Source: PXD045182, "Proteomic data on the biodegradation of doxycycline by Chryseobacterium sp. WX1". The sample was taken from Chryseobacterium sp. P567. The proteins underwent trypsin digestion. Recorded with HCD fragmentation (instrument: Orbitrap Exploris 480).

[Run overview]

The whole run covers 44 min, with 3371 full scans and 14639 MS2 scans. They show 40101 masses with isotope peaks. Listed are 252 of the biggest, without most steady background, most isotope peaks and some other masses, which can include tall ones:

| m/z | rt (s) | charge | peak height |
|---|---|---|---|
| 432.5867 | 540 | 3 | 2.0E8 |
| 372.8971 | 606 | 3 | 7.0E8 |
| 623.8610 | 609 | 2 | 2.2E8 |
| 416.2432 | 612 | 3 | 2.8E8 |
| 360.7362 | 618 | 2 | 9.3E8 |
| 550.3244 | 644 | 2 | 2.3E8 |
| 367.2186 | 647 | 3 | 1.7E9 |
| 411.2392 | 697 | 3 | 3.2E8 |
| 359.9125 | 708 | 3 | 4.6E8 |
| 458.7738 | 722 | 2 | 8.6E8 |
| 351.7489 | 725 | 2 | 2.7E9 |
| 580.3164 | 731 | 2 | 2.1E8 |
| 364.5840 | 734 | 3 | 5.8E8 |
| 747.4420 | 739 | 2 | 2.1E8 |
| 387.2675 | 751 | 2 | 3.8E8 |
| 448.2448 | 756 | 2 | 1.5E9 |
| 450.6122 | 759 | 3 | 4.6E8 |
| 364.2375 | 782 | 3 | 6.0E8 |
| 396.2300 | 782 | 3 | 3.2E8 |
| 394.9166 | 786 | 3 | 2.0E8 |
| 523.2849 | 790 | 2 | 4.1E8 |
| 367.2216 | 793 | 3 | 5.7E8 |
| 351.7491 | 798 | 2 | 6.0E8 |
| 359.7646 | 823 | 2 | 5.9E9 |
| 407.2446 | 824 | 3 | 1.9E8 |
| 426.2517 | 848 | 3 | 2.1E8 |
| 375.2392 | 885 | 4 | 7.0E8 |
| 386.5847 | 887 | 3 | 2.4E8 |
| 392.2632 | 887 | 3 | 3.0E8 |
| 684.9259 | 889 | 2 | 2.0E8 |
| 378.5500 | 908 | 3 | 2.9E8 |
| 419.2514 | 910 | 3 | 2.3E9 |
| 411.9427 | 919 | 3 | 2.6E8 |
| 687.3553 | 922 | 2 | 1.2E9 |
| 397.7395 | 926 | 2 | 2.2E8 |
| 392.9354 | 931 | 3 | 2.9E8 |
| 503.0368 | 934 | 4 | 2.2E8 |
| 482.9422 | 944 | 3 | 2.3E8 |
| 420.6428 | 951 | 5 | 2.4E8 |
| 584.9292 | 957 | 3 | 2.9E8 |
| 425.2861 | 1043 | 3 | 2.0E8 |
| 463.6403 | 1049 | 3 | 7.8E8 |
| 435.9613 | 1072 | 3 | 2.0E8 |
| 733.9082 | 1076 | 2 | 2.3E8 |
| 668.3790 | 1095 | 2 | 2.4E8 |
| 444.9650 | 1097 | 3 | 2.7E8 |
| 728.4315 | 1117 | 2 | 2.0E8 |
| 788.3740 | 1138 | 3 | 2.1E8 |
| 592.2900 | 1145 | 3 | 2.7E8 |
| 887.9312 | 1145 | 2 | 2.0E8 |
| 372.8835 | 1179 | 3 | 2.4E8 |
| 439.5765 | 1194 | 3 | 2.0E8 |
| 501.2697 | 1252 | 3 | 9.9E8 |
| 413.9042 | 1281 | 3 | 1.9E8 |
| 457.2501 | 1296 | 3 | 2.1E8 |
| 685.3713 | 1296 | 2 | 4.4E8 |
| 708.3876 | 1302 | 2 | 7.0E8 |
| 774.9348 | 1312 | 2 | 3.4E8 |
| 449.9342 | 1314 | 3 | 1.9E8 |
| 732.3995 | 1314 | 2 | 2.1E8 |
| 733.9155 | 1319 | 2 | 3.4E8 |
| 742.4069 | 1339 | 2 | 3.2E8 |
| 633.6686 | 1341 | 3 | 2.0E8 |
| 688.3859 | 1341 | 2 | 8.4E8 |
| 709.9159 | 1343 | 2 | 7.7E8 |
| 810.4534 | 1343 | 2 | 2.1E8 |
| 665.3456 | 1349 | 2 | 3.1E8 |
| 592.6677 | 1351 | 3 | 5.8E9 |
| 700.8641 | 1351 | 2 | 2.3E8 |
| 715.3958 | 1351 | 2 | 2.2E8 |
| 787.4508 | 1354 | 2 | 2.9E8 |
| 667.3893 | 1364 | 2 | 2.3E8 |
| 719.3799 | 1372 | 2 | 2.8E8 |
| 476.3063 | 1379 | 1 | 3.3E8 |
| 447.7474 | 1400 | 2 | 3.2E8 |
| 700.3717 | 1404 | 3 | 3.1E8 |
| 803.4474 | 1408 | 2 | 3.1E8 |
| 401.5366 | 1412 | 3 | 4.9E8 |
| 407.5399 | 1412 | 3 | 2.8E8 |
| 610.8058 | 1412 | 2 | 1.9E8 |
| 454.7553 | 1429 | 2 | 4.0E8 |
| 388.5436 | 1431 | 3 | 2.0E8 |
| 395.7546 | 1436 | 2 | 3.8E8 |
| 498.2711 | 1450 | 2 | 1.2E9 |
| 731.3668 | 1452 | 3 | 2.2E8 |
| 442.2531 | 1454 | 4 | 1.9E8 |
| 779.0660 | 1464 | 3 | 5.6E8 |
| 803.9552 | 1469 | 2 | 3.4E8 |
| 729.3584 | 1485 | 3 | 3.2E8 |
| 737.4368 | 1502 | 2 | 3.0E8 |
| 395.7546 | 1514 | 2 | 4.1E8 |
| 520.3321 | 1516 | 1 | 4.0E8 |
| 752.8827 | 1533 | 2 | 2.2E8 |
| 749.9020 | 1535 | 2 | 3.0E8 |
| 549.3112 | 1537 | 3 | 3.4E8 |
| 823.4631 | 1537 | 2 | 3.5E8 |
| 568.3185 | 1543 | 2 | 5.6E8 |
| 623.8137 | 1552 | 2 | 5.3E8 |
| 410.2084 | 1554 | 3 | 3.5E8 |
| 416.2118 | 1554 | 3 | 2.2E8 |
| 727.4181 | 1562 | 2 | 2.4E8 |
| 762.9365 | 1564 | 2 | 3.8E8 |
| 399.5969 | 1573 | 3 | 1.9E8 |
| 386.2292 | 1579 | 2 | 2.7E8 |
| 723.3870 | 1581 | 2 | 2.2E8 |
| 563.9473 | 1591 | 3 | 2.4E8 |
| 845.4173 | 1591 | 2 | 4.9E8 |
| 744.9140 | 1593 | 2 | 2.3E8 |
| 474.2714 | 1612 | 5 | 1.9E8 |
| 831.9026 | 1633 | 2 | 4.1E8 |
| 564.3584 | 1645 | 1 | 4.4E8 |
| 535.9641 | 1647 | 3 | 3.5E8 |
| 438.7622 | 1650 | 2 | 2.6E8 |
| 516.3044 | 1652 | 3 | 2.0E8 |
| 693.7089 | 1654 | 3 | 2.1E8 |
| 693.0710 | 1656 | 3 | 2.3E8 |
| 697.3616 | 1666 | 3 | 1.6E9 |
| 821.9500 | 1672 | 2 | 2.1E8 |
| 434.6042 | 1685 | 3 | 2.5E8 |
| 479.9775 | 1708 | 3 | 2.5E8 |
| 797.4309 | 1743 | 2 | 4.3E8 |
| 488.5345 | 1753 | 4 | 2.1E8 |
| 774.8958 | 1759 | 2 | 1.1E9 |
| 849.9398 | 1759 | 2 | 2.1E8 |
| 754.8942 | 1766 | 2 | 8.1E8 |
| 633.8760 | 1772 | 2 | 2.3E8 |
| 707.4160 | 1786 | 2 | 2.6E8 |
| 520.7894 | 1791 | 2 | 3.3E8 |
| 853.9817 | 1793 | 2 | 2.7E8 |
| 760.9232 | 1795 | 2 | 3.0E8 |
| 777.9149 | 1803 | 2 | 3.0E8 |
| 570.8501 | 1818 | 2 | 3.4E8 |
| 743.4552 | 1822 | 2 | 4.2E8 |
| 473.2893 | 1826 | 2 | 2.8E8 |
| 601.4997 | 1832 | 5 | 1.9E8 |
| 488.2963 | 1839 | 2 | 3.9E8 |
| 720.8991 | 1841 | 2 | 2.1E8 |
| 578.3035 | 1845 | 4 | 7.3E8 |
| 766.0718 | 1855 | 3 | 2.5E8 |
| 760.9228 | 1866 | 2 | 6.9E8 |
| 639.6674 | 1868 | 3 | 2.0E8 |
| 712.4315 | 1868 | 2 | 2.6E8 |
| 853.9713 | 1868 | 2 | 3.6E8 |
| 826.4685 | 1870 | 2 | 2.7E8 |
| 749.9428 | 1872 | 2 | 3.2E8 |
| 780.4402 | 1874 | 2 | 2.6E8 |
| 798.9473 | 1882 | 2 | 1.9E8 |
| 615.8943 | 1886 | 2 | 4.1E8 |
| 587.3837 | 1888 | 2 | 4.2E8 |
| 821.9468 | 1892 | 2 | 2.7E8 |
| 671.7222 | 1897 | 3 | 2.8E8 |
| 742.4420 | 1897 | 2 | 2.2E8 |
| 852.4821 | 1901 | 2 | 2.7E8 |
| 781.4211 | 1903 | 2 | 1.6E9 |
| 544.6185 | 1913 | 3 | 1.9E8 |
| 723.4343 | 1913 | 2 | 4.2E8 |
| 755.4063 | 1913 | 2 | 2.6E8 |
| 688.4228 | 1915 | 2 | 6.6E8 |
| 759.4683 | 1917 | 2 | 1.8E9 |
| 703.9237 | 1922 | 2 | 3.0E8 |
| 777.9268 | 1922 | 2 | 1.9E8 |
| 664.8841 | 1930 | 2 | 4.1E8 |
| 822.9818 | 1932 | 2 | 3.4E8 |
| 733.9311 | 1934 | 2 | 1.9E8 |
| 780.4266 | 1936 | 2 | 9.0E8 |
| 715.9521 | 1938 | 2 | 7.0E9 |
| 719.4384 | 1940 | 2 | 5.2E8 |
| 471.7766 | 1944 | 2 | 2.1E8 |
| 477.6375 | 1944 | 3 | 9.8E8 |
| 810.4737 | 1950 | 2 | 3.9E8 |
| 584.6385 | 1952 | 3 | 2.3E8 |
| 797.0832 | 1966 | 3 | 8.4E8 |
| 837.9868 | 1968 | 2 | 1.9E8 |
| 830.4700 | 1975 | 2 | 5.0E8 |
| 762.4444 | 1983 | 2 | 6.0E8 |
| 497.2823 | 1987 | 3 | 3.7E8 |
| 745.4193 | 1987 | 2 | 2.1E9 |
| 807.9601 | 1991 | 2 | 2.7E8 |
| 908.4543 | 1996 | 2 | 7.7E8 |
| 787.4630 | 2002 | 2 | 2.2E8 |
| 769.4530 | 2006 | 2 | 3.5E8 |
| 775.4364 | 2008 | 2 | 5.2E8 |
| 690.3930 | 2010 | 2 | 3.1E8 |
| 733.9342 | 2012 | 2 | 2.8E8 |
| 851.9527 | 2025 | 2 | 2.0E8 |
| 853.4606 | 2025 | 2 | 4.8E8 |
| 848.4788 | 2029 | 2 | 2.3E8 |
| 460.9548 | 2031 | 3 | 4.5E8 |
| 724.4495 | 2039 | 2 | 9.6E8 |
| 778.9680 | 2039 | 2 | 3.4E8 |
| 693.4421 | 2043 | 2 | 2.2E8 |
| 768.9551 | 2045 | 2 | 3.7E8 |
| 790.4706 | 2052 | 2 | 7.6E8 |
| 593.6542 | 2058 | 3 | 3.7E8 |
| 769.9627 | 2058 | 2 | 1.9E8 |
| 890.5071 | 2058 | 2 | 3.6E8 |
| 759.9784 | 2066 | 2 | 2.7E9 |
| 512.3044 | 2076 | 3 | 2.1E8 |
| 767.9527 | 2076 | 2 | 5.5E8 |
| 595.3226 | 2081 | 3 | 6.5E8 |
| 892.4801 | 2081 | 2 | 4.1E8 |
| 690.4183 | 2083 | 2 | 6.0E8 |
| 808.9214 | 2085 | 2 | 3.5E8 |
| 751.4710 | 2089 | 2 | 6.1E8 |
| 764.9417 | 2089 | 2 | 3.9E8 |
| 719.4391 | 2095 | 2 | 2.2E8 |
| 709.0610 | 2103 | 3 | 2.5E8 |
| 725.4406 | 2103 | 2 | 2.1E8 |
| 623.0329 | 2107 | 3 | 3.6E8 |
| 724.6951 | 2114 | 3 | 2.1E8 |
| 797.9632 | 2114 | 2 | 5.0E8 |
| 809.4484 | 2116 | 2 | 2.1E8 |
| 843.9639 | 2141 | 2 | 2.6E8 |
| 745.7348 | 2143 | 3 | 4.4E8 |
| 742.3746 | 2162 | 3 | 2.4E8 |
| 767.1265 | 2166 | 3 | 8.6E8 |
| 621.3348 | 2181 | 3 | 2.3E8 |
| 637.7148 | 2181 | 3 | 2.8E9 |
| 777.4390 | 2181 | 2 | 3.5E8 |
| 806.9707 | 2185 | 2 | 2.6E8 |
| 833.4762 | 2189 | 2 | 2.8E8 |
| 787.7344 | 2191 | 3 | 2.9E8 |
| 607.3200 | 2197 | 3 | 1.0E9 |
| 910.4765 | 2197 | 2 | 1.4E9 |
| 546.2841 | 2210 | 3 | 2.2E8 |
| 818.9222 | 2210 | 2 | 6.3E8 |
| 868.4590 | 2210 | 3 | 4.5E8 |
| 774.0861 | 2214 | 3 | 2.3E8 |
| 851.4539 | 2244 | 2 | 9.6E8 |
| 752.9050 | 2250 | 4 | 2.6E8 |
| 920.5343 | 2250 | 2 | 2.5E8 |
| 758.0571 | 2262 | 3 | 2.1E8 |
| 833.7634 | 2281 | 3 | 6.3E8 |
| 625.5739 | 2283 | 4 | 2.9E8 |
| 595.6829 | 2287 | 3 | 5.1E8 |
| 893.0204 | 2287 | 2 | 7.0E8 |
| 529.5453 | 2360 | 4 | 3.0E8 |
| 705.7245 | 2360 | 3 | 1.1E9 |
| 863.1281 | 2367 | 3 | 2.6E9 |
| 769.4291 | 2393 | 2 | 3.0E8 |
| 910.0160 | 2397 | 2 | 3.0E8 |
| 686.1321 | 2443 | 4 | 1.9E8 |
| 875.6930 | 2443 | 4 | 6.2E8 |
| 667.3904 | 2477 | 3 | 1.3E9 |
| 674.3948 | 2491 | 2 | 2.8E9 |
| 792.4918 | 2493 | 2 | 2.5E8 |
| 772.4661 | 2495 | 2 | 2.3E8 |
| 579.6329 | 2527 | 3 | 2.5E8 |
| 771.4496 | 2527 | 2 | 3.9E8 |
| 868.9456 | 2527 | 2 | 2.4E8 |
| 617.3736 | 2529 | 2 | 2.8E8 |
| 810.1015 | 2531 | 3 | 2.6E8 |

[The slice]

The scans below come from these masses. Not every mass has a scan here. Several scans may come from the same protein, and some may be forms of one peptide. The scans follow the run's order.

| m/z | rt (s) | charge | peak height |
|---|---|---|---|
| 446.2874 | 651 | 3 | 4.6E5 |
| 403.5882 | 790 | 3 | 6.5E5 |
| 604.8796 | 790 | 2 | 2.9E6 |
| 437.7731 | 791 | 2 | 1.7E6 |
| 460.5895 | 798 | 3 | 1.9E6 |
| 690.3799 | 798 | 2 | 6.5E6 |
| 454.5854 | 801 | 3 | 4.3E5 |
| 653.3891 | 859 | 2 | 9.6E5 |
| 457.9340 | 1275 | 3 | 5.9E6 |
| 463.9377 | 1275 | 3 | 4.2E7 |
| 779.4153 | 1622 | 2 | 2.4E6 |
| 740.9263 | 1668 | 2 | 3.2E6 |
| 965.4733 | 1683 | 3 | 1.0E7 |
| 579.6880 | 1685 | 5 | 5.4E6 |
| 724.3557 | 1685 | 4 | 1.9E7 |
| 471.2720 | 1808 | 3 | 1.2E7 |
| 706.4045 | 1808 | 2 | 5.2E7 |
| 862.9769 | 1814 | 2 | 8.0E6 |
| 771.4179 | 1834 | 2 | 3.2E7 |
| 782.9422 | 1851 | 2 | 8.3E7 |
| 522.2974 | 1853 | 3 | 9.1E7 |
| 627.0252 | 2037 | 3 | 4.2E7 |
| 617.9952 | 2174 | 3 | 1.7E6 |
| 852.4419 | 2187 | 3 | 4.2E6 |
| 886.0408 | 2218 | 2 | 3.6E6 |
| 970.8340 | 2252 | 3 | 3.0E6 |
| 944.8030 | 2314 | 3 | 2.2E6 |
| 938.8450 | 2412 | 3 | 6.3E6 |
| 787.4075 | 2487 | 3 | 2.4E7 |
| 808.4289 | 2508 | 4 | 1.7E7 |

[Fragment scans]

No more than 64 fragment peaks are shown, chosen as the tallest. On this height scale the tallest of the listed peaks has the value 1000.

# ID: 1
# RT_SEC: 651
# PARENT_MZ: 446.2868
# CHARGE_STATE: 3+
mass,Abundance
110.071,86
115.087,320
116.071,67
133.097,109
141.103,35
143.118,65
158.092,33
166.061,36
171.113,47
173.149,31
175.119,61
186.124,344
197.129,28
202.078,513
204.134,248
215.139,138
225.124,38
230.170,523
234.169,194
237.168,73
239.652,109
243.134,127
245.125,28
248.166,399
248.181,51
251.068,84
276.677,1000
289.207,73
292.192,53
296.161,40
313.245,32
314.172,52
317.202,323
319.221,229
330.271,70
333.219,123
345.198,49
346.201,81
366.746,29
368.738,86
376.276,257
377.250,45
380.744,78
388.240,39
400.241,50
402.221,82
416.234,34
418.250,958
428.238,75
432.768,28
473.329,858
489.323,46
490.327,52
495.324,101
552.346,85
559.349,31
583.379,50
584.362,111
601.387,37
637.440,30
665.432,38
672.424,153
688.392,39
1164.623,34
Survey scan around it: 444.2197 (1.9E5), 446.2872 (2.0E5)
Candidate peptides:
- [TMT6plex]-KHGIAQPK[TMT6plex] (possible, 60%)
- K[TMT6plex]HGIAQPK[TMT6plex] (unlikely, 20%)
Same sequence; the site is what is uncertain.
Protein: Phosphoribosylformylglycinamidine synthase (EU348_03130, A0A411DIW3, Chryseobacterium indologenes)
Labelled peaks, taking the likeliest candidate:
110.071  imm H
230.170  whole tag
237.168  y2++
239.652  b2-NH3++
248.166  b2++
276.677  b3++
330.271  a1
333.219  b4++
368.738  b5++
376.276  y1
432.768  b6++
473.329  y2
495.324  b2
552.346  b3
583.379  y3-H2O
584.362  y3-NH3
601.387  y3
637.440  a4
665.432  b4
672.424  y4

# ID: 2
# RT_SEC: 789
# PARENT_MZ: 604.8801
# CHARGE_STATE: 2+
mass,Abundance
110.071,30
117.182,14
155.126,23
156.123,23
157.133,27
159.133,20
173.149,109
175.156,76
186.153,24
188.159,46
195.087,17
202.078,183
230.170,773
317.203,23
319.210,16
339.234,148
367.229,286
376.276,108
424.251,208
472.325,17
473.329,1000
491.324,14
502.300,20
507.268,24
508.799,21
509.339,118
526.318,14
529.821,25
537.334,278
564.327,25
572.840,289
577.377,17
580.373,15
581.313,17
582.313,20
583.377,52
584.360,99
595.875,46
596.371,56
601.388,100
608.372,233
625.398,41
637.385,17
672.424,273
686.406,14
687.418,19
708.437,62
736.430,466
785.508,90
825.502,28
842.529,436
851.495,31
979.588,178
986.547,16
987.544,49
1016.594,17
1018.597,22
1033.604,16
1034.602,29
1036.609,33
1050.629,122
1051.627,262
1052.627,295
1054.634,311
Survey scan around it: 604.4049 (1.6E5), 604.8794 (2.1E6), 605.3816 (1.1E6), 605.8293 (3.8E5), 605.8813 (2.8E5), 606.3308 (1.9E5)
Candidate peptides:
- [TMT6plex]-HGIAQPK[TMT6plex] (confident, 99%)
Protein: Phosphoribosylformylglycinamidine synthase (EU348_03130, A0A411DIW3, Chryseobacterium indologenes)
Labelled peaks:
110.071  imm H
230.170  whole tag
339.234  a1
367.229  b1
376.276  y1
424.251  b2
473.329  y2
509.339  a3
537.334  b3
580.373  a4
583.377  y3-H2O
584.360  y3-NH3
595.875  parent-H2O++
596.371  parent-NH3++
601.388  y3
608.372  b4
672.424  y4
708.437  a5
736.430  b5
785.508  y5
825.502  y6-NH3
842.529  y6

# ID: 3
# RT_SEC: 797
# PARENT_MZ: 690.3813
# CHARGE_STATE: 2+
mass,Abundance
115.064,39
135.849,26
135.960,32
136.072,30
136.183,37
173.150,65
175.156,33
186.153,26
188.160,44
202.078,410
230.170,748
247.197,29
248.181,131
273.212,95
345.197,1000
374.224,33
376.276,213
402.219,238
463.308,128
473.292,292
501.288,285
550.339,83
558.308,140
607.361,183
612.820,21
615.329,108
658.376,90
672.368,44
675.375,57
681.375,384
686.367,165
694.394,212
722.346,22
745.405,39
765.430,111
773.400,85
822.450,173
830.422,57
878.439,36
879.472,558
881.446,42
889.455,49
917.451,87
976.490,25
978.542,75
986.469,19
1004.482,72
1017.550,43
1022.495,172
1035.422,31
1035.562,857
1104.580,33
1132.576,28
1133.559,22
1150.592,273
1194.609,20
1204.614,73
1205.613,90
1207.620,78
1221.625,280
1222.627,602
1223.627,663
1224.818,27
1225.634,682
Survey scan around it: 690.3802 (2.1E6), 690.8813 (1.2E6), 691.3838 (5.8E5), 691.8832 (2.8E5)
Candidate peptides:
- [TMT6plex]-DGVGGASGSSK[TMT6plex] (confident, 99%)
Protein: Phosphoribosylformylglycinamidine synthase (EU348_03130, A0A411DIW3, Chryseobacterium indologenes)
Labelled peaks:
230.170  whole tag
345.197  b1
374.224  a2
376.276  y1
402.219  b2
463.308  y2
473.292  a3
501.288  b3
550.339  y3
558.308  b4
607.361  y4
615.329  b5
658.376  a6
681.375  parent-H2O++
686.367  b6
694.394  y5
745.405  a7
765.430  y6
773.400  b7
822.450  y7
830.422  b8
879.472  y8
889.455  a9
917.451  b9
976.490  a10
978.542  y9
986.469  b10-H2O
1004.482  b10
1017.550  y10-H2O
1035.562  y10

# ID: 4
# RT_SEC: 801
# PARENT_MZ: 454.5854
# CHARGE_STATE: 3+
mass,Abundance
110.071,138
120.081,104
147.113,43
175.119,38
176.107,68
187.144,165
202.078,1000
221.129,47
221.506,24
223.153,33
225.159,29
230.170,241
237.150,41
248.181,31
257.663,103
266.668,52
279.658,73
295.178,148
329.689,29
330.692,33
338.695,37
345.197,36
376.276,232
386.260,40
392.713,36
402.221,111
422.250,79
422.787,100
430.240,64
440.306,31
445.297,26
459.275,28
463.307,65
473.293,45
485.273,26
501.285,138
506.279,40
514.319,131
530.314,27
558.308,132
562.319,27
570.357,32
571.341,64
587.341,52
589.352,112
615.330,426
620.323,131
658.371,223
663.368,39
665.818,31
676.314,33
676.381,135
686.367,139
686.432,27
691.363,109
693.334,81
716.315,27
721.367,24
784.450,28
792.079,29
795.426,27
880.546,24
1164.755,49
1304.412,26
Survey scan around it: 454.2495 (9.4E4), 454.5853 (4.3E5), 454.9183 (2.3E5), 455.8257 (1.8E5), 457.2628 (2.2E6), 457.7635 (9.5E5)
Compared with scan 3, the neutral mass is about 18.01 Da lighter. Shared peaks include scan 3's b1, b2, b3, b4, b5, b6, y1 and y2. Moved by the same mass: scan 3's y4 to 589.352, y5 to 676.381.
Candidate peptides:
- [TMT6plex]-DGVGGASGS[Dehydrated]SK[TMT6plex] (likely, 80%)
- [TMT6plex]-DGVGGASGSS[Dehydrated]K[TMT6plex] (unlikely, 10%)
Same sequence; the site is what is uncertain.
Protein: Phosphoribosylformylglycinamidine synthase (EU348_03130, A0A411DIW3, Chryseobacterium indologenes)
Labelled peaks, taking the likeliest candidate:
223.153  y2-H2O++
230.170  whole tag
257.663  y3-H2O++
266.668  y3++
295.178  y4++
329.689  y5-H2O++
338.695  y5++
345.197  b1
376.276  y1
402.221  b2
445.297  y2-H2O
463.307  y2
473.293  a3
501.285  b3
514.319  y3-H2O
530.314  a4
558.308  b4
571.341  y4-H2O
589.352  y4
615.330  b5
658.371  y5-H2O
676.381  y5
686.367  b6

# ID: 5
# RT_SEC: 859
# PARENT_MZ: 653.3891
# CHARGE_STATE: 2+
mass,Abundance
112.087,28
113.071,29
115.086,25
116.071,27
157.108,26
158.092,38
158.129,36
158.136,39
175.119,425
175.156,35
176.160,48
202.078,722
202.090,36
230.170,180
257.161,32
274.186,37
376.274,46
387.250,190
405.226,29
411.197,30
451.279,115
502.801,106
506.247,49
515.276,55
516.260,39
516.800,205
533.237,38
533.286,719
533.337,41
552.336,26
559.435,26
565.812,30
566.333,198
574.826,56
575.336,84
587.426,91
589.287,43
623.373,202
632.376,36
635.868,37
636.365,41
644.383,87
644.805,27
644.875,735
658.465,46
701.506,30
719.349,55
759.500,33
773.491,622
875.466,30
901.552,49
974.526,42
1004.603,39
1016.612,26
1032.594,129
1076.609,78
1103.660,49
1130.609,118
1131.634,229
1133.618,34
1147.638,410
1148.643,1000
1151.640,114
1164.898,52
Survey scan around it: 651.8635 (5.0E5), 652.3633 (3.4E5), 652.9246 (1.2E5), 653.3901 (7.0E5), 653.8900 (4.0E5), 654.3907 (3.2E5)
Candidate peptides:
- [TMT6plex]-K[TMT6plex]AN[Deamidated]QMVR (confident, 99%)
Protein: Large ribosomal subunit protein uL1 (rplA, A0A1Z3W5K2, Chryseobacterium indologenes)
Labelled peaks:
112.087  imm R-NH3
157.108  y1-H2O
158.092  y1-NH3
175.119  y1
230.170  whole tag
257.161  y2-NH3
274.186  y2
405.226  y3
451.279  b4++
515.276  y4-H2O
516.260  y4-NH3
516.800  b5++
533.286  y4
559.435  a1
566.333  b6++
587.426  b1
644.383  parent-H2O++
644.875  parent-NH3++
658.465  b2
719.349  y6
773.491  b3
901.552  b4
1004.603  a5
1032.594  b5

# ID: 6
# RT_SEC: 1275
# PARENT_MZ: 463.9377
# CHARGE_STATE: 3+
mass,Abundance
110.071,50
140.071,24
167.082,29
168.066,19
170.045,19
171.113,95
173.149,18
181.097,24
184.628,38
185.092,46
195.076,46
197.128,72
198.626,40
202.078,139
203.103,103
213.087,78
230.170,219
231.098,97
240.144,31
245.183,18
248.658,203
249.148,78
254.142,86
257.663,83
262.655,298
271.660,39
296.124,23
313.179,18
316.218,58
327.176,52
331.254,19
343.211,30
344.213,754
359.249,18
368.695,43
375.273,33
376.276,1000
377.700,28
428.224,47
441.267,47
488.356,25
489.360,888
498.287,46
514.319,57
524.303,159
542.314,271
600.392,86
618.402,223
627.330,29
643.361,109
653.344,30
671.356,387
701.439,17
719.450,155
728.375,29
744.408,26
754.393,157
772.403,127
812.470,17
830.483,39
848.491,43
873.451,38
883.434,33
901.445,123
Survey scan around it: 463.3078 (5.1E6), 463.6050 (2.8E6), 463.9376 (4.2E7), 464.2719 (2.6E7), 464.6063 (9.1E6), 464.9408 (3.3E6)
Candidate peptides:
- [TMT6plex]-NPTETELK[TMT6plex] (confident, 99%)
Protein: Phosphoribosylformylglycinamidine synthase (EU348_03130, A0A411DIW3, Chryseobacterium indologenes)
Labelled peaks:
203.103  int TE-CO
213.087  int TE-H2O
230.170  whole tag
231.098  int TE
245.183  y2++
316.218  a1
344.213  b1
359.249  y1-NH3
376.276  y1
441.267  b2
489.360  y2
514.319  a3
524.303  b3-H2O
542.314  b3
600.392  y3-H2O
618.402  y3
643.361  a4
653.344  b4-H2O
671.356  b4
701.439  y4-H2O
719.450  y4
744.408  a5
754.393  b5-H2O
772.403  b5
830.483  y5-H2O
848.491  y5
873.451  a6
883.434  b6-H2O
901.445  b6

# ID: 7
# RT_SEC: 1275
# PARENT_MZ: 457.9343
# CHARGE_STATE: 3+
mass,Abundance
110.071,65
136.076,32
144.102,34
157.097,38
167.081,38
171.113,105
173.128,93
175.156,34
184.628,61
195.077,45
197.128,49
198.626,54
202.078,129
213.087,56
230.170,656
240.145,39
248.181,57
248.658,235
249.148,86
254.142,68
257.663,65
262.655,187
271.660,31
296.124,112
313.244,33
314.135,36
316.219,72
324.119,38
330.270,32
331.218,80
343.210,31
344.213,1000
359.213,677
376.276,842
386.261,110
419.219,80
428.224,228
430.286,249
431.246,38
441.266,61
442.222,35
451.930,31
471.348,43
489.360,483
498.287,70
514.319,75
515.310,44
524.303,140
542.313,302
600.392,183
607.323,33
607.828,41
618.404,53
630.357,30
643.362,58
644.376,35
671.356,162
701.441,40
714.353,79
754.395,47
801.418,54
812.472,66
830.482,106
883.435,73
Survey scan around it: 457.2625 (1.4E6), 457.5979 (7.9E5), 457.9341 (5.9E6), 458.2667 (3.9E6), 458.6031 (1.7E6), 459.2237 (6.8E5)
Compared with scan 6, the neutral mass is about 18.01 Da lighter. Recurring here: scan 6's b1, b2, b3, b4, y1, y2 and y3. Shifted by that mass: that scan's b5 to 754.395, b6 to 883.435, y4 to 701.441, y5 to 830.482.
Candidate peptides:
- [TMT6plex]-NPTET[Dehydrated]ELK[TMT6plex] (probable, 85%)
Protein: Phosphoribosylformylglycinamidine synthase (EU348_03130, A0A411DIW3, Chryseobacterium indologenes)
Labelled peaks:
195.077  int ET[Dehydrated]-H2O
213.087  int ET[Dehydrated]
230.170  whole tag
296.124  int TET[Dehydrated]-H2O
314.135  int TET[Dehydrated]
316.219  a1
344.213  b1
376.276  y1
441.266  b2
451.930  parent-H2O+++
471.348  y2-H2O
489.360  y2
514.319  a3
524.303  b3-H2O
542.313  b3
600.392  y3-H2O
618.404  y3
643.362  a4
671.356  b4
701.441  y4
754.395  b5
812.472  y5-H2O
830.482  y5
883.435  b6

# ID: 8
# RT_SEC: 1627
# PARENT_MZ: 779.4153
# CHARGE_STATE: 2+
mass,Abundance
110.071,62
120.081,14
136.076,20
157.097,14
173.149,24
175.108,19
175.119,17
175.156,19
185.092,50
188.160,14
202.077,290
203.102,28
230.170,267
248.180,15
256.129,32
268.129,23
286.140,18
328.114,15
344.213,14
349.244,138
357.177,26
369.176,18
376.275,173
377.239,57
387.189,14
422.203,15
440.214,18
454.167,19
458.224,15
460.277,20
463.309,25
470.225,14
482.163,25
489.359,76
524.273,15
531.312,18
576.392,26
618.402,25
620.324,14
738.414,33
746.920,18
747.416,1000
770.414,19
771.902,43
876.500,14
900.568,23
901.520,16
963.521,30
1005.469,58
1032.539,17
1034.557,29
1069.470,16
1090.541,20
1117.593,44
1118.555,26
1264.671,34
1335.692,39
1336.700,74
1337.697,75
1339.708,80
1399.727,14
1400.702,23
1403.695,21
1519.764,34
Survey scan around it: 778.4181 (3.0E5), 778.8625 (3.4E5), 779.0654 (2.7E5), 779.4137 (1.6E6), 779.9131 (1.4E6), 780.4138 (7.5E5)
Candidate peptides:
- [TMT6plex]-FM[Oxidation]ASEEEIK[TMT6plex] (confident, 99%)
Protein: Phosphoribosylformylglycinamidine synthase (EU348_03130, A0A411DIW3, Chryseobacterium indologenes)
Labelled peaks:
120.081  imm F
230.170  whole tag
349.244  a1
376.275  y1
377.239  b1
460.277  b2-CH4SO
489.359  y2
524.273  b2
531.312  b3-CH4SO
618.402  y3
747.416  parent-CH4SO++
770.414  parent-H2O++
963.521  y6
1005.469  b7-CH4SO
1034.557  y7
1069.470  b7
1117.593  y8-CH4SO
1118.555  b8-CH4SO

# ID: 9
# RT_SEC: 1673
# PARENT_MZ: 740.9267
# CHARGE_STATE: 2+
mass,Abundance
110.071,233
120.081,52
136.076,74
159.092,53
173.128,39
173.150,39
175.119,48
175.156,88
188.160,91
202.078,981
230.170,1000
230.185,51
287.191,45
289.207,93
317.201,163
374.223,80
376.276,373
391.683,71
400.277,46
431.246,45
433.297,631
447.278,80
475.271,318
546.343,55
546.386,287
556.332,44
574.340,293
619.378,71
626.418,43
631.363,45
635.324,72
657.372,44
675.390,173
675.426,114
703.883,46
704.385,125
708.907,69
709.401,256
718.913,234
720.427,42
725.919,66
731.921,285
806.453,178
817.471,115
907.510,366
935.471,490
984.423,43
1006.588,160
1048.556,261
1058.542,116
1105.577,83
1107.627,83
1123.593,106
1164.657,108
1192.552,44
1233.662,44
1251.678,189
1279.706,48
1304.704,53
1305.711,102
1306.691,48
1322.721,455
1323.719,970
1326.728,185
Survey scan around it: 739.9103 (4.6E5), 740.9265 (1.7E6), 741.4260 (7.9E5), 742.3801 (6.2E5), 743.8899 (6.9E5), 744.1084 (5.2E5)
Candidate peptides:
- [TMT6plex]-SGTVTMEIGK[TMT6plex] (confident, 99%)
Protein: Large ribosomal subunit protein uL1 (rplA, A0A1Z3W5K2, Chryseobacterium indologenes)
Labelled peaks:
230.170  whole tag
289.207  a1
317.201  b1
374.223  b2
376.276  y1
433.297  y2
447.278  a3
475.271  b3
546.343  a4
546.386  y3
556.332  b4-H2O
574.340  b4
657.372  b5-H2O
675.390  b5
675.426  y4
731.921  parent-H2O++
806.453  y5
907.510  y6
935.471  b7
1006.588  y7
1048.556  b8
1105.577  b9
1107.627  y8
1164.657  y9

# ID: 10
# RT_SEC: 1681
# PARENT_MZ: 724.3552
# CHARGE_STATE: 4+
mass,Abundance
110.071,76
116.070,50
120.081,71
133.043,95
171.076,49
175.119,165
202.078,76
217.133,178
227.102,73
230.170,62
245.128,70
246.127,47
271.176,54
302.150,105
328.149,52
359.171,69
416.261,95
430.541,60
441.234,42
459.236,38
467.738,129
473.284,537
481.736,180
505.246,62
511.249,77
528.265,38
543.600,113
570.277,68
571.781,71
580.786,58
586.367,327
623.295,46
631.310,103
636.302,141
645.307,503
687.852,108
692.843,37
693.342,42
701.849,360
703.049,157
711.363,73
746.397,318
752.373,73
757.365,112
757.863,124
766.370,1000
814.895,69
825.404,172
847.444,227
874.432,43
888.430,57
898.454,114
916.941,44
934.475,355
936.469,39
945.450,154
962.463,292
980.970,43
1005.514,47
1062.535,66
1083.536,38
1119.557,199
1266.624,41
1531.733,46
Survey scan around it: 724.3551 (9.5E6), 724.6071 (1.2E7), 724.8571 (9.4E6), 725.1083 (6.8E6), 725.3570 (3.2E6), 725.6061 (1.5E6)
Candidate peptides:
- [TMT6plex]-NETHNHPTEIEPFGGASTC[Carbamidomethyl]LGGAIR (confident, 99%)
Protein: Phosphoribosylformylglycinamidine synthase (EU348_03130, A0A411DIW3, Chryseobacterium indologenes)
Labelled peaks:
110.071  imm H
120.081  imm F
133.043  imm C(cam)
175.119  y1
217.133  int PF-CO
227.102  int EP
230.170  whole tag
245.128  int PF
271.176  y2-NH3
302.150  int PFG
328.149  int PTE
359.171  int PFGG
416.261  y4
430.541  b9+++
441.234  int PTEI
467.738  y9++
473.284  y5
481.736  b6++
511.249  b11+++
543.600  b12+++
570.277  int PTEIE
571.781  b8-H2O++
580.786  b8++
586.367  y6
636.302  b9-H2O++
645.307  b9++
692.843  b10-H2O++
693.342  b10-H2O++ iso1
701.849  b10++
711.363  b4
746.397  y7
757.365  b11-H2O++
757.863  b11-NH3++
766.370  b11++
814.895  b12++
825.404  b5
847.444  y8
888.430  b13++
916.941  b14++
934.475  y9
945.450  b15++
962.463  b6
980.970  b16++
1005.514  y10
1062.535  y11
1119.557  y12
1266.624  y13
1531.733  b11

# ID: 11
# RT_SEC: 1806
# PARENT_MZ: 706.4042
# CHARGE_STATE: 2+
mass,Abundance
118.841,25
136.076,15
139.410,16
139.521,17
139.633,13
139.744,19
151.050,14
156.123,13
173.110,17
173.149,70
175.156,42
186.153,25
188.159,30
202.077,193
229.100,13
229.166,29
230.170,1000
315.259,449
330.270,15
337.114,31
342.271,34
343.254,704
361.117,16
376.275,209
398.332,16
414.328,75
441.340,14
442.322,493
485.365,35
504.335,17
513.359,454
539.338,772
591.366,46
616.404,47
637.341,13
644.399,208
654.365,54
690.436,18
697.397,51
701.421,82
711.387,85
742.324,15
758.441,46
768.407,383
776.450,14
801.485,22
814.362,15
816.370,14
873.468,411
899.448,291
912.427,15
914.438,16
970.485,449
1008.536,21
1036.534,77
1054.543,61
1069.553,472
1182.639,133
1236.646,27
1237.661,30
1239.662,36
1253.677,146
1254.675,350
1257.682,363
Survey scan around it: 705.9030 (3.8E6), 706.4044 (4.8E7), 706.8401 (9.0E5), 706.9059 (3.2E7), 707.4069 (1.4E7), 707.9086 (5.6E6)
Candidate peptides:
- [TMT6plex]-IVAMGGDYK[TMT6plex] (confident, 99%)
Protein: Phosphoribosylformylglycinamidine synthase (EU348_03130, A0A411DIW3, Chryseobacterium indologenes)
Labelled peaks:
136.076  imm Y
230.170  whole tag
315.259  a1
343.254  b1
361.117  int MGGD
376.275  y1
414.328  a2
442.322  b2
485.365  a3
513.359  b3
539.338  y2
616.404  a4
637.341  y3-NH3
644.399  b4
654.365  y3
697.397  parent-H2O++
701.421  b5
711.387  y4
758.441  b6
768.407  y5
873.468  b7
899.448  y6
970.485  y7
1008.536  a8
1036.534  b8
1069.553  y8

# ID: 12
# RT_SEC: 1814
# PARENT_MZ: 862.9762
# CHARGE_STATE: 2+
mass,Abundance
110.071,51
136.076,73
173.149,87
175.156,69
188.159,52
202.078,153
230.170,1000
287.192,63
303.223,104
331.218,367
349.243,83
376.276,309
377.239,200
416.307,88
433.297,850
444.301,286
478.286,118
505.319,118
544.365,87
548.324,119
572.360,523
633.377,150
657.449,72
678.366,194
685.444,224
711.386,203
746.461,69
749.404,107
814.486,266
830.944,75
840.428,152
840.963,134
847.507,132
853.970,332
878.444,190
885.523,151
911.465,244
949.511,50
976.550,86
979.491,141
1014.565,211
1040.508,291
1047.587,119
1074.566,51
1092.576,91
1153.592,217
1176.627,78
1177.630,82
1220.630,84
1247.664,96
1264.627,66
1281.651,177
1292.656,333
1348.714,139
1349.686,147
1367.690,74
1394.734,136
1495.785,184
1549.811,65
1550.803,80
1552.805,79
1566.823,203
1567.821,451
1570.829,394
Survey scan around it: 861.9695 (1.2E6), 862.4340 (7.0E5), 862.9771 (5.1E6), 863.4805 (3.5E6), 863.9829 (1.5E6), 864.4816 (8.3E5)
Candidate peptides:
- [TMT6plex]-TIQIEAEYDGK[TMT6plex] (confident, 99%)
Protein: Phosphoribosylformylglycinamidine synthase (EU348_03130, A0A411DIW3, Chryseobacterium indologenes)
Labelled peaks:
136.076  imm Y
230.170  whole tag
303.223  a1
331.218  b1
376.276  y1
416.307  a2
433.297  y2
444.301  b2
544.365  a3
548.324  y3
572.360  b3
657.449  a4
685.444  b4
711.386  y4
814.486  b5
840.428  y5
853.970  parent-H2O++
885.523  b6
911.465  y6
1014.565  b7
1040.508  y7
1153.592  y8
1177.630  b8
1264.627  y9-NH3
1281.651  y9
1292.656  b9
1349.686  b10
1394.734  y10

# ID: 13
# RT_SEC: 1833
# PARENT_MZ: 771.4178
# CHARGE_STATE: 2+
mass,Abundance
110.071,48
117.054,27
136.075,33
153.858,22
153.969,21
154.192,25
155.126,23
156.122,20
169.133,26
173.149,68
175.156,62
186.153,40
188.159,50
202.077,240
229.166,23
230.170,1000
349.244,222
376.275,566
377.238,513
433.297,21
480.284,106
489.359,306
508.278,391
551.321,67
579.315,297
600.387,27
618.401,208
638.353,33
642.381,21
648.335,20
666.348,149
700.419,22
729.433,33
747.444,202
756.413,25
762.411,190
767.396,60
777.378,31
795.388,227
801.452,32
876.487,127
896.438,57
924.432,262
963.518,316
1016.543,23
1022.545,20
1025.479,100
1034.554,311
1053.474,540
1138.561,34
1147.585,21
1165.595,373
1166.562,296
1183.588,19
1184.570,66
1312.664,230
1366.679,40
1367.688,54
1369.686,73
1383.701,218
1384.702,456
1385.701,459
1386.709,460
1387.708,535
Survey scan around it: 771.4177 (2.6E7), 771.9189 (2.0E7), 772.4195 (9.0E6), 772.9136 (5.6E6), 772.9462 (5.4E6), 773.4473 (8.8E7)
Compared with scan 8, the neutral mass is about 15.99 Da lighter. Shared peaks include scan 8's b1, y1, y2, y3, y6 and y7. Moved by the same mass: that scan's b2 to 508.278, b7 to 1053.474.
Candidate peptides:
- [TMT6plex]-FMASEEEIK[TMT6plex] (confident, 99%)
Protein: Phosphoribosylformylglycinamidine synthase (EU348_03130, A0A411DIW3, Chryseobacterium indologenes)
Labelled peaks:
230.170  whole tag
349.244  a1
376.275  y1
377.238  b1
480.284  a2
489.359  y2
508.278  b2
551.321  a3
579.315  b3
600.387  y3-H2O
618.401  y3
638.353  a4
648.335  b4-H2O
666.348  b4
729.433  y4-H2O
747.444  y4
762.411  parent-H2O++
767.396  a5
777.378  b5-H2O
795.388  b5
876.487  y5
896.438  a6
924.432  b6
963.518  y6
1016.543  y7-H2O
1025.479  a7
1034.554  y7
1053.474  b7
1138.561  a8
1147.585  y8-H2O
1165.595  y8
1166.562  b8

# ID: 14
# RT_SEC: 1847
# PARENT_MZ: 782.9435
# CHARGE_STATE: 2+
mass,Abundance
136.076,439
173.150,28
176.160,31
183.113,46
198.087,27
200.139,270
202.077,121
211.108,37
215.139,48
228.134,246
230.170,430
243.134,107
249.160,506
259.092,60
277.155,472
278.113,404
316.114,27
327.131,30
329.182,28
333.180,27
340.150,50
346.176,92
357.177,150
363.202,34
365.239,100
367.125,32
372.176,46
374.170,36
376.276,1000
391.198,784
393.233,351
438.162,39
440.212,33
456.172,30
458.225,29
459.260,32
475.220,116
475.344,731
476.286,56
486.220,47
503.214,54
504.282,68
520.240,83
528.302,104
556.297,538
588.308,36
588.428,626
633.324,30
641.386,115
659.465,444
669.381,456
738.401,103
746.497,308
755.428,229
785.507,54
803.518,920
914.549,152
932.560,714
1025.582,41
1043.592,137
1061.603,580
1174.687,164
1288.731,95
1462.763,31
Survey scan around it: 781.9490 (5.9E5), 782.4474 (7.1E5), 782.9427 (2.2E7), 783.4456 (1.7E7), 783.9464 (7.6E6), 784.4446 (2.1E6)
Candidate peptides:
- IYNLEEGSALVK[TMT6plex] (confident, 99%)
Protein: Large ribosomal subunit protein uL1 (rplA, A0A1Z3W5K2, Chryseobacterium indologenes)
Labelled peaks:
136.076  imm Y
200.139  int NL-CO
215.139  int LE-CO
228.134  int NL
230.170  whole tag
243.134  int LE
249.160  a2
259.092  int EE
277.155  b2
278.113  int YN
316.114  int EEG
329.182  int GSAL
357.177  int NLE
363.202  a3
372.176  int LEE
374.170  b3-NH3
376.276  y1
391.198  b3
475.344  y2
476.286  a4
486.220  int NLEE
504.282  b4
520.240  int YNLE
588.428  y3
633.324  b5
659.465  y4
746.497  y5
785.507  y6-H2O
803.518  y6
914.549  y7-H2O
932.560  y7
1043.592  y8-H2O
1061.603  y8
1174.687  y9
1288.731  y10

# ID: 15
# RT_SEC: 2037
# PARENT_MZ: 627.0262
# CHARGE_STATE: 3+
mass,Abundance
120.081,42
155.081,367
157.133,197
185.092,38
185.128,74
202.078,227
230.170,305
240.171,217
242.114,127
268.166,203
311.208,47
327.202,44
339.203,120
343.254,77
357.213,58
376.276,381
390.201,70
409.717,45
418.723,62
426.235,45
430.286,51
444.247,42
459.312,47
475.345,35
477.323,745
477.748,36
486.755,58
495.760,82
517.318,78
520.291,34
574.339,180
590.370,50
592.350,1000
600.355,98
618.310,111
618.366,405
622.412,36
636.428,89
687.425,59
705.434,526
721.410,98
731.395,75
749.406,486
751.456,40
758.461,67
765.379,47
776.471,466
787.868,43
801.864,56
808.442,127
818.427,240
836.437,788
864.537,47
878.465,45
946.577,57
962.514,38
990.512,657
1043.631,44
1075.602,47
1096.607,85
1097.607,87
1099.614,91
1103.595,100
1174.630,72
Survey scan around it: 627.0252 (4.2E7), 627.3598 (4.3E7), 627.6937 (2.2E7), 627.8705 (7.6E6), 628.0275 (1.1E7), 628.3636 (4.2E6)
Candidate peptides:
- [TMT6plex]-LSSTMSPGIAIDTK[TMT6plex] (confident, 99%)
Protein: Large ribosomal subunit protein uL1 (rplA, A0A1Z3W5K2, Chryseobacterium indologenes)
Labelled peaks:
155.081  int PG
157.133  int IA-CO
185.092  int SP
185.128  int IA
230.170  whole tag
242.114  int SPG
268.166  int PGI
339.203  int PGIA
343.254  b1
376.276  y1
430.286  b2
459.312  y2-H2O
477.323  y2
517.318  b3
574.339  y3-H2O
590.370  a4
592.350  y3
600.355  b4-H2O
618.366  b4
687.425  y4-H2O
705.434  y4
721.410  a5
731.395  b5-H2O
749.406  b5
758.461  y5-H2O
776.471  y5
808.442  a6
818.427  b6-H2O
836.437  b6
946.577  y7
962.514  a8
990.512  b8
1043.631  y8
1075.602  a9
1103.595  b9
1174.630  b10

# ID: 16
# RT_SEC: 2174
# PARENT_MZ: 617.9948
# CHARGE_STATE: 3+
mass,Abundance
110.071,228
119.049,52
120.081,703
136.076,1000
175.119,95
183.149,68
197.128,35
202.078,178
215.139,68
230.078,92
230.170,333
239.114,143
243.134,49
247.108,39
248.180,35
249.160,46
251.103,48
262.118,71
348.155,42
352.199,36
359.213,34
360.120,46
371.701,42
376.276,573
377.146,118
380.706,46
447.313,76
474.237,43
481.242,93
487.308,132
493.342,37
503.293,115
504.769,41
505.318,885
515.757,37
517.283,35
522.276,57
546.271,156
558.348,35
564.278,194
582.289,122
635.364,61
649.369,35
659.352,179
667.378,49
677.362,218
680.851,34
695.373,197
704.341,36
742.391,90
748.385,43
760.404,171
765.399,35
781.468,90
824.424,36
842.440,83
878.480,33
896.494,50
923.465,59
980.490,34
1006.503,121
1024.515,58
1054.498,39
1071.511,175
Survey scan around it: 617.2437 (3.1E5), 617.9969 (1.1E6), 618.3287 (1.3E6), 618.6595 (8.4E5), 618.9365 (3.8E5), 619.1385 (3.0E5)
Candidate peptides:
- HTLETIFNDYIEK[TMT6plex] (confident, 99%)
Protein: Phosphoribosylformylglycinamidine synthase (EU348_03130, A0A411DIW3, Chryseobacterium indologenes)
Labelled peaks:
110.071  imm H
120.081  imm F
136.076  imm Y
197.128  int TL-H2O
215.139  int TL
230.078  int ND
230.170  whole tag
239.114  b2
243.134  int LE
262.118  int FN
352.199  b3
376.276  y1
377.146  int FND
481.242  b4
487.308  y2-H2O
505.318  y2
564.278  b5-H2O
582.289  b5
667.378  a6
677.362  b6-H2O
695.373  b6
781.468  y4
824.424  b7-H2O
842.440  b7
878.480  y5-H2O
896.494  y5
1071.511  b9

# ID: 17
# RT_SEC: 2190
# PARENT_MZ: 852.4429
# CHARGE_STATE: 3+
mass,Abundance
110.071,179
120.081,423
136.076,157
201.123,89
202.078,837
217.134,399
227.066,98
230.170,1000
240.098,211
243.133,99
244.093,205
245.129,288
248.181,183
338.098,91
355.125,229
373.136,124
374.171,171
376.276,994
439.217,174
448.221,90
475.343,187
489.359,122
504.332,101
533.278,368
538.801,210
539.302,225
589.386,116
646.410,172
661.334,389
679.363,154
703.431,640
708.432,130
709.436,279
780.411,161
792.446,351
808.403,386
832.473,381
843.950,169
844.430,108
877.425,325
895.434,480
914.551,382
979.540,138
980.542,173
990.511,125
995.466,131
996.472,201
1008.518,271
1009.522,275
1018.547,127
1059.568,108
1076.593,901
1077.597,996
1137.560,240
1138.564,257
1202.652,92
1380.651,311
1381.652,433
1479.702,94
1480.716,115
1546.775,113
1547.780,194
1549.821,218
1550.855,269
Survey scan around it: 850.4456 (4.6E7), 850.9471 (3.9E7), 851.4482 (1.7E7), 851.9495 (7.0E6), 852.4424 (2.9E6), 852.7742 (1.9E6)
Candidate peptides:
- [TMT6plex]-STDQFSLEQDVPFEGGNVK[TMT6plex] (confident, 99%)
Protein: Uncharacterized protein (EU348_16825, A0A411DQW5, Chryseobacterium indologenes)
Labelled peaks:
120.081  imm F
201.123  int SL
217.134  int PF-CO
230.170  whole tag
243.133  int LE
244.093  int DQ
245.129  int PF
355.125  int EQD-H2O
373.136  int EQD
374.171  int PFE
376.276  y1
475.343  y2
533.278  b3
538.801  y8++
539.302  y8++ iso1
589.386  y3
646.410  y4
661.334  b4
703.431  y5
780.411  a5
808.403  b5
832.473  y6
877.425  b6-H2O
895.434  b6
979.540  y7
990.511  b7-H2O
1008.518  b7
1009.522  b7 iso1
1059.568  y8-NH3
1076.593  y8
1077.597  y8 iso1
1137.560  b8
1138.564  b8 iso1
1380.651  b10
1381.652  b10 iso1
1479.702  b11
1480.716  b11 iso1
1547.780  y12

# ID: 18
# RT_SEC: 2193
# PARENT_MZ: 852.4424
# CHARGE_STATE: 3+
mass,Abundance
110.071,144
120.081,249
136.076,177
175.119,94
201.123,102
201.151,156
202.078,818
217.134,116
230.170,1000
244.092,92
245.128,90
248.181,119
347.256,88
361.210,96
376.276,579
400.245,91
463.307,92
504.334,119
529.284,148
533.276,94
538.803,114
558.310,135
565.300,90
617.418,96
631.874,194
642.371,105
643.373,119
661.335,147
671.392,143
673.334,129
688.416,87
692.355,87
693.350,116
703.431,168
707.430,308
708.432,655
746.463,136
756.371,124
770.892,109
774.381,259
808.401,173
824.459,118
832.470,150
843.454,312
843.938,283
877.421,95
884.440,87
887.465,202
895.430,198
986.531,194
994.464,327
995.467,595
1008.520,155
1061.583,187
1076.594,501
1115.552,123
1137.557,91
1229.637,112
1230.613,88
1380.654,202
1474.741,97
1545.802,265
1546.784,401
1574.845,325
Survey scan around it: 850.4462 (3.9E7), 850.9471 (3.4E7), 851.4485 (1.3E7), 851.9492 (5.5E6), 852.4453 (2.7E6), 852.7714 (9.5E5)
Same precursor as scan 17 and at about the same time. Shared peaks include that scan's b7, b8, b10, y1, y5, y6, y8 and y8++.
Candidate peptides:
- [TMT6plex]-STDQFSLEQDVPFEGGNVK[TMT6plex] (confident, 99%)
Protein: Uncharacterized protein (EU348_16825, A0A411DQW5, Chryseobacterium indologenes)
Labelled peaks:
120.081  imm F
230.170  whole tag
244.092  int EGG
376.276  y1
400.245  b2-H2O
533.276  b3
538.803  y8++
661.335  b4
703.431  y5
808.401  b5
832.470  y6
877.421  b6-H2O
895.430  b6
1008.520  b7
1076.594  y8
1137.557  b8
1380.654  b10

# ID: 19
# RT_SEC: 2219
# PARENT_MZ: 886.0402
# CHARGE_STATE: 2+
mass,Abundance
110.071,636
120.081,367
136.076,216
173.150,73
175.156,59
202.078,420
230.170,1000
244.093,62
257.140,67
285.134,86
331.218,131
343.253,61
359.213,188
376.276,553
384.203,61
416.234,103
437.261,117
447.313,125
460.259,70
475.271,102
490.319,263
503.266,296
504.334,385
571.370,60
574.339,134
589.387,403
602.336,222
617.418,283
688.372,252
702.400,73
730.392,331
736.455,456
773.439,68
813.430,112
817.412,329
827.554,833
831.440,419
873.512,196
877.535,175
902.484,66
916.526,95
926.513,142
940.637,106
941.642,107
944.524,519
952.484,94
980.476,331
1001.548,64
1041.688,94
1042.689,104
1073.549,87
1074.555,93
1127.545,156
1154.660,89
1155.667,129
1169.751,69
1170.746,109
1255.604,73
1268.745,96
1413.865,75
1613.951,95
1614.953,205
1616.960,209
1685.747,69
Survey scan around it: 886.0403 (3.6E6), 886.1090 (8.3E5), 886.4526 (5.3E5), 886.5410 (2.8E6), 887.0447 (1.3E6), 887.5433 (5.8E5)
Candidate peptides:
- [TMT6plex]-EGSVQTLPILGAK[TMT6plex] (possible, 50%)
- [TMT6plex]-EGSVQTLPIIGAK[TMT6plex] (possible, 50%)
I/L variants: identical fragment masses.
Protein: Phosphoribosylformylglycinamidine synthase (EU348_03130, A0A411DIW3, Chryseobacterium indologenes)
Labelled peaks, taking the likeliest candidate:
230.170  whole tag
331.218  a1
359.213  b1
376.276  y1
416.234  b2
447.313  y2
475.271  a3
503.266  b3
504.334  y3
574.339  a4
602.336  b4
617.418  y4
702.400  a5
730.392  b5
813.430  b6-H2O
827.554  y6
831.440  b6
877.535  parent-NH3++
916.526  a7
926.513  b7-H2O
940.637  y7
941.642  y7 iso1
944.524  b7
1041.688  y8
1042.689  y8 iso1
1154.660  b9
1169.751  y9

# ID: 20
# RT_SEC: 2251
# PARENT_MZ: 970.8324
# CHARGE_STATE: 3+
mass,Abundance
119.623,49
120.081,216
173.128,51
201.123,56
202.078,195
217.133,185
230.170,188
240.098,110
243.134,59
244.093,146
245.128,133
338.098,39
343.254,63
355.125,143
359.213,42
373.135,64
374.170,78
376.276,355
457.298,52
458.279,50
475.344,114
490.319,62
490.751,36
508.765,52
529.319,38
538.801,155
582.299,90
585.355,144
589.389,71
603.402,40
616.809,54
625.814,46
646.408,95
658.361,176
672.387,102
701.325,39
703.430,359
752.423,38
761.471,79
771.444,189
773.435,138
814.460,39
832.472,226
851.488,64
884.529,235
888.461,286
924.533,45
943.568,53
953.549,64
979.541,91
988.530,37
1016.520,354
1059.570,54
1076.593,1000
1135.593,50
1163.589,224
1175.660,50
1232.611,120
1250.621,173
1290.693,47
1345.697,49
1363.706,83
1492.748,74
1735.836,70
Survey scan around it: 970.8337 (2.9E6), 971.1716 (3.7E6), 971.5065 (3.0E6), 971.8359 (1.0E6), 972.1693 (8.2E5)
Relative to scan 17, this peptide measures about 355.17 Da heavier. The peaks in common include scan 17's y2, y3, y4, y5, y6, y7, y8 and y8++. Shifted by that mass: scan 17's b3 to 888.461 (b6 here), b4 to 1016.520 (b7 here), b5 to 1163.589 (b8 here), b6 to 1250.621 (b9 here), b7 to 1363.706 (b10 here).
Candidate peptides:
- [TMT6plex]-INQSTDQFSLEQDVPFEGGNVK[TMT6plex] (confident, 99%)
Protein: Uncharacterized protein (EU348_16825, A0A411DQW5, Chryseobacterium indologenes)
Labelled peaks:
120.081  imm F
173.128  int SL-CO
201.123  int SL
217.133  int PF-CO
230.170  whole tag
243.134  int LE
244.093  int DQ
245.128  int PF
343.254  b1
355.125  int EQD-H2O
373.135  int EQD
374.170  int PFE
376.276  y1
457.298  b2
475.344  y2
538.801  y8++
585.355  b3
589.389  y3
646.408  y4
672.387  b4
703.430  y5
773.435  b5
814.460  y6-H2O
832.472  y6
888.461  b6
979.541  y7
988.530  a7
1016.520  b7
1059.570  y8-NH3
1076.593  y8
1135.593  a8
1163.589  b8
1175.660  y9
1232.611  b9-H2O
1250.621  b9
1290.693  y10
1345.697  b10-H2O
1363.706  b10
1492.748  b11
1735.836  b13

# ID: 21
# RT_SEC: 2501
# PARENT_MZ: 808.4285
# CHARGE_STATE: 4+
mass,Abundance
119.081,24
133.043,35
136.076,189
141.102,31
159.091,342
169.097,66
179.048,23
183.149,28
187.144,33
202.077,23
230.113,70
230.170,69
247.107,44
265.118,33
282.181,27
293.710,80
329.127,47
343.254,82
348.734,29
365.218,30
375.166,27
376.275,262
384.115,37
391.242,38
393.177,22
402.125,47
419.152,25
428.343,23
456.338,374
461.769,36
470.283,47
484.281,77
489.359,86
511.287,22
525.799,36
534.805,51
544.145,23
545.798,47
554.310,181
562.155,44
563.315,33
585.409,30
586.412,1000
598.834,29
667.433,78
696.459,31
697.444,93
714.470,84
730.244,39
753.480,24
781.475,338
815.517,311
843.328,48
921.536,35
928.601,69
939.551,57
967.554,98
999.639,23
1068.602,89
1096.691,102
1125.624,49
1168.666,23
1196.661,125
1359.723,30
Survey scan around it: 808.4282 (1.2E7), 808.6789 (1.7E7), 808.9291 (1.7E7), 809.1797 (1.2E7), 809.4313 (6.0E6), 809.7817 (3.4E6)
Candidate peptides:
- [TMT6plex]-LIPNNWTGAYTLN[Deamidated]GGGDC[Carbamidomethyl]PAITQPIK[TMT6plex] (probable, 90%)
Protein: Uncharacterized protein (EU348_16825, A0A411DQW5, Chryseobacterium indologenes)
Labelled peaks:
133.043  imm C(cam)
136.076  imm Y
141.102  int PA-CO
159.091  imm W
169.097  int PA
230.113  int TQ
230.170  whole tag
247.107  int YT-H2O
265.118  int YT
282.181  int PAI
293.710  y3++
329.127  int C[Carbamidomethyl]PA
343.254  b1
376.275  y1
393.177  int TGAY
428.343  a2
456.338  b2
489.359  y2
511.287  int PAITQ
586.412  y3
667.433  b4
696.459  y4-H2O
697.444  y4-NH3
714.470  y4
753.480  a5
781.475  b5
815.517  y5
928.601  y6
967.554  b6
999.639  y7
1068.602  b7
1096.691  y8
1125.624  b8
1168.666  a9
1196.661  b9
1359.723  b10

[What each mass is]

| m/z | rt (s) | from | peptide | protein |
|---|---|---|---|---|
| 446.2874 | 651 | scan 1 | [TMT6plex]-KHGIAQPK[TMT6plex] (site uncertain) | Phosphoribosylformylglycinamidine synthase (A0A411DIW3) |
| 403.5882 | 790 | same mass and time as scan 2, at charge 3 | [TMT6plex]-HGIAQPK[TMT6plex] | Phosphoribosylformylglycinamidine synthase (A0A411DIW3) |
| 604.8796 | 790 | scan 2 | [TMT6plex]-HGIAQPK[TMT6plex] | Phosphoribosylformylglycinamidine synthase (A0A411DIW3) |
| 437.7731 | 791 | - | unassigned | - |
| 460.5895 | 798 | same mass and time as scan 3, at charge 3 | [TMT6plex]-DGVGGASGSSK[TMT6plex] | Phosphoribosylformylglycinamidine synthase (A0A411DIW3) |
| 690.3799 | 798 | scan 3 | [TMT6plex]-DGVGGASGSSK[TMT6plex] | Phosphoribosylformylglycinamidine synthase (A0A411DIW3) |
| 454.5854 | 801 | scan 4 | [TMT6plex]-DGVGGASGS[Dehydrated]SK[TMT6plex] (site uncertain) | Phosphoribosylformylglycinamidine synthase (A0A411DIW3) |
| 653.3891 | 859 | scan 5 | [TMT6plex]-K[TMT6plex]AN[Deamidated]QMVR | rplA |
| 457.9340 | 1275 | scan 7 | [TMT6plex]-NPTET[Dehydrated]ELK[TMT6plex] | Phosphoribosylformylglycinamidine synthase (A0A411DIW3) |
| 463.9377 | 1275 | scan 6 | [TMT6plex]-NPTETELK[TMT6plex] | Phosphoribosylformylglycinamidine synthase (A0A411DIW3) |
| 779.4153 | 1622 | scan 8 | [TMT6plex]-FM[Oxidation]ASEEEIK[TMT6plex] | Phosphoribosylformylglycinamidine synthase (A0A411DIW3) |
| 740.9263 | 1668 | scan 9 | [TMT6plex]-SGTVTMEIGK[TMT6plex] | rplA |
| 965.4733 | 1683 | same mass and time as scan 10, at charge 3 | [TMT6plex]-NETHNHPTEIEPFGGASTC[Carbamidomethyl]LGGAIR | Phosphoribosylformylglycinamidine synthase (A0A411DIW3) |
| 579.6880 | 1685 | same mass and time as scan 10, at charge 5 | [TMT6plex]-NETHNHPTEIEPFGGASTC[Carbamidomethyl]LGGAIR | Phosphoribosylformylglycinamidine synthase (A0A411DIW3) |
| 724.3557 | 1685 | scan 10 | [TMT6plex]-NETHNHPTEIEPFGGASTC[Carbamidomethyl]LGGAIR | Phosphoribosylformylglycinamidine synthase (A0A411DIW3) |
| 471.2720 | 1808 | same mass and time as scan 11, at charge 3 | [TMT6plex]-IVAMGGDYK[TMT6plex] | Phosphoribosylformylglycinamidine synthase (A0A411DIW3) |
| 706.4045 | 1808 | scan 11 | [TMT6plex]-IVAMGGDYK[TMT6plex] | Phosphoribosylformylglycinamidine synthase (A0A411DIW3) |
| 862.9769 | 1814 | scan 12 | [TMT6plex]-TIQIEAEYDGK[TMT6plex] | Phosphoribosylformylglycinamidine synthase (A0A411DIW3) |
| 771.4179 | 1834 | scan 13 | [TMT6plex]-FMASEEEIK[TMT6plex] | Phosphoribosylformylglycinamidine synthase (A0A411DIW3) |
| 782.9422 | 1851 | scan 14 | IYNLEEGSALVK[TMT6plex] | rplA |
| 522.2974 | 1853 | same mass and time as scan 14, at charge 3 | IYNLEEGSALVK[TMT6plex] | rplA |
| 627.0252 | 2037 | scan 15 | [TMT6plex]-LSSTMSPGIAIDTK[TMT6plex] | rplA |
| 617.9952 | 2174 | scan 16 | HTLETIFNDYIEK[TMT6plex] | Phosphoribosylformylglycinamidine synthase (A0A411DIW3) |
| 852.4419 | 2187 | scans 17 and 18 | [TMT6plex]-STDQFSLEQDVPFEGGNVK[TMT6plex] | Uncharacterized protein (A0A411DQW5) |
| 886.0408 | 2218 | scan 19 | [TMT6plex]-EGSVQTLPILGAK[TMT6plex] (I or L uncertain) | Phosphoribosylformylglycinamidine synthase (A0A411DIW3) |
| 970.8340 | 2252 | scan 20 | [TMT6plex]-INQSTDQFSLEQDVPFEGGNVK[TMT6plex] | Uncharacterized protein (A0A411DQW5) |
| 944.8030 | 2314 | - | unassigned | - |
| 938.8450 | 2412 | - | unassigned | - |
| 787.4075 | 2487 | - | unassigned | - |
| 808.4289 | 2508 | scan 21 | [TMT6plex]-LIPNNWTGAYTLN[Deamidated]GGGDC[Carbamidomethyl]PAITQPIK[TMT6plex] | Uncharacterized protein (A0A411DQW5) |

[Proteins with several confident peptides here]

- Scans 1, 2, 3, 4, 6, 7, 8, 10, 11, 12, 13, 16 and 19: 10 peptides of Phosphoribosylformylglycinamidine synthase (EU348_03130, A0A411DIW3, Chryseobacterium indologenes). These scans cover residues 201-208, 238-250, 293-303, 313-337, 445-455, 668-680, 716-724, 964-971 and 1144-1152 of its 1231 residues.
- Scans 5, 9, 14 and 15: 4 peptides of Large ribosomal subunit protein uL1 (rplA, A0A1Z3W5K2, Chryseobacterium indologenes). These scans cover residues 20-31, 54-60, 142-151 and 214-227 of its 230 residues.
- Scans 17, 18, 20 and 21: 3 peptides of Uncharacterized protein (EU348_16825, A0A411DQW5, Chryseobacterium indologenes). These scans cover residues 74-99 and 131-152 of its 163 residues.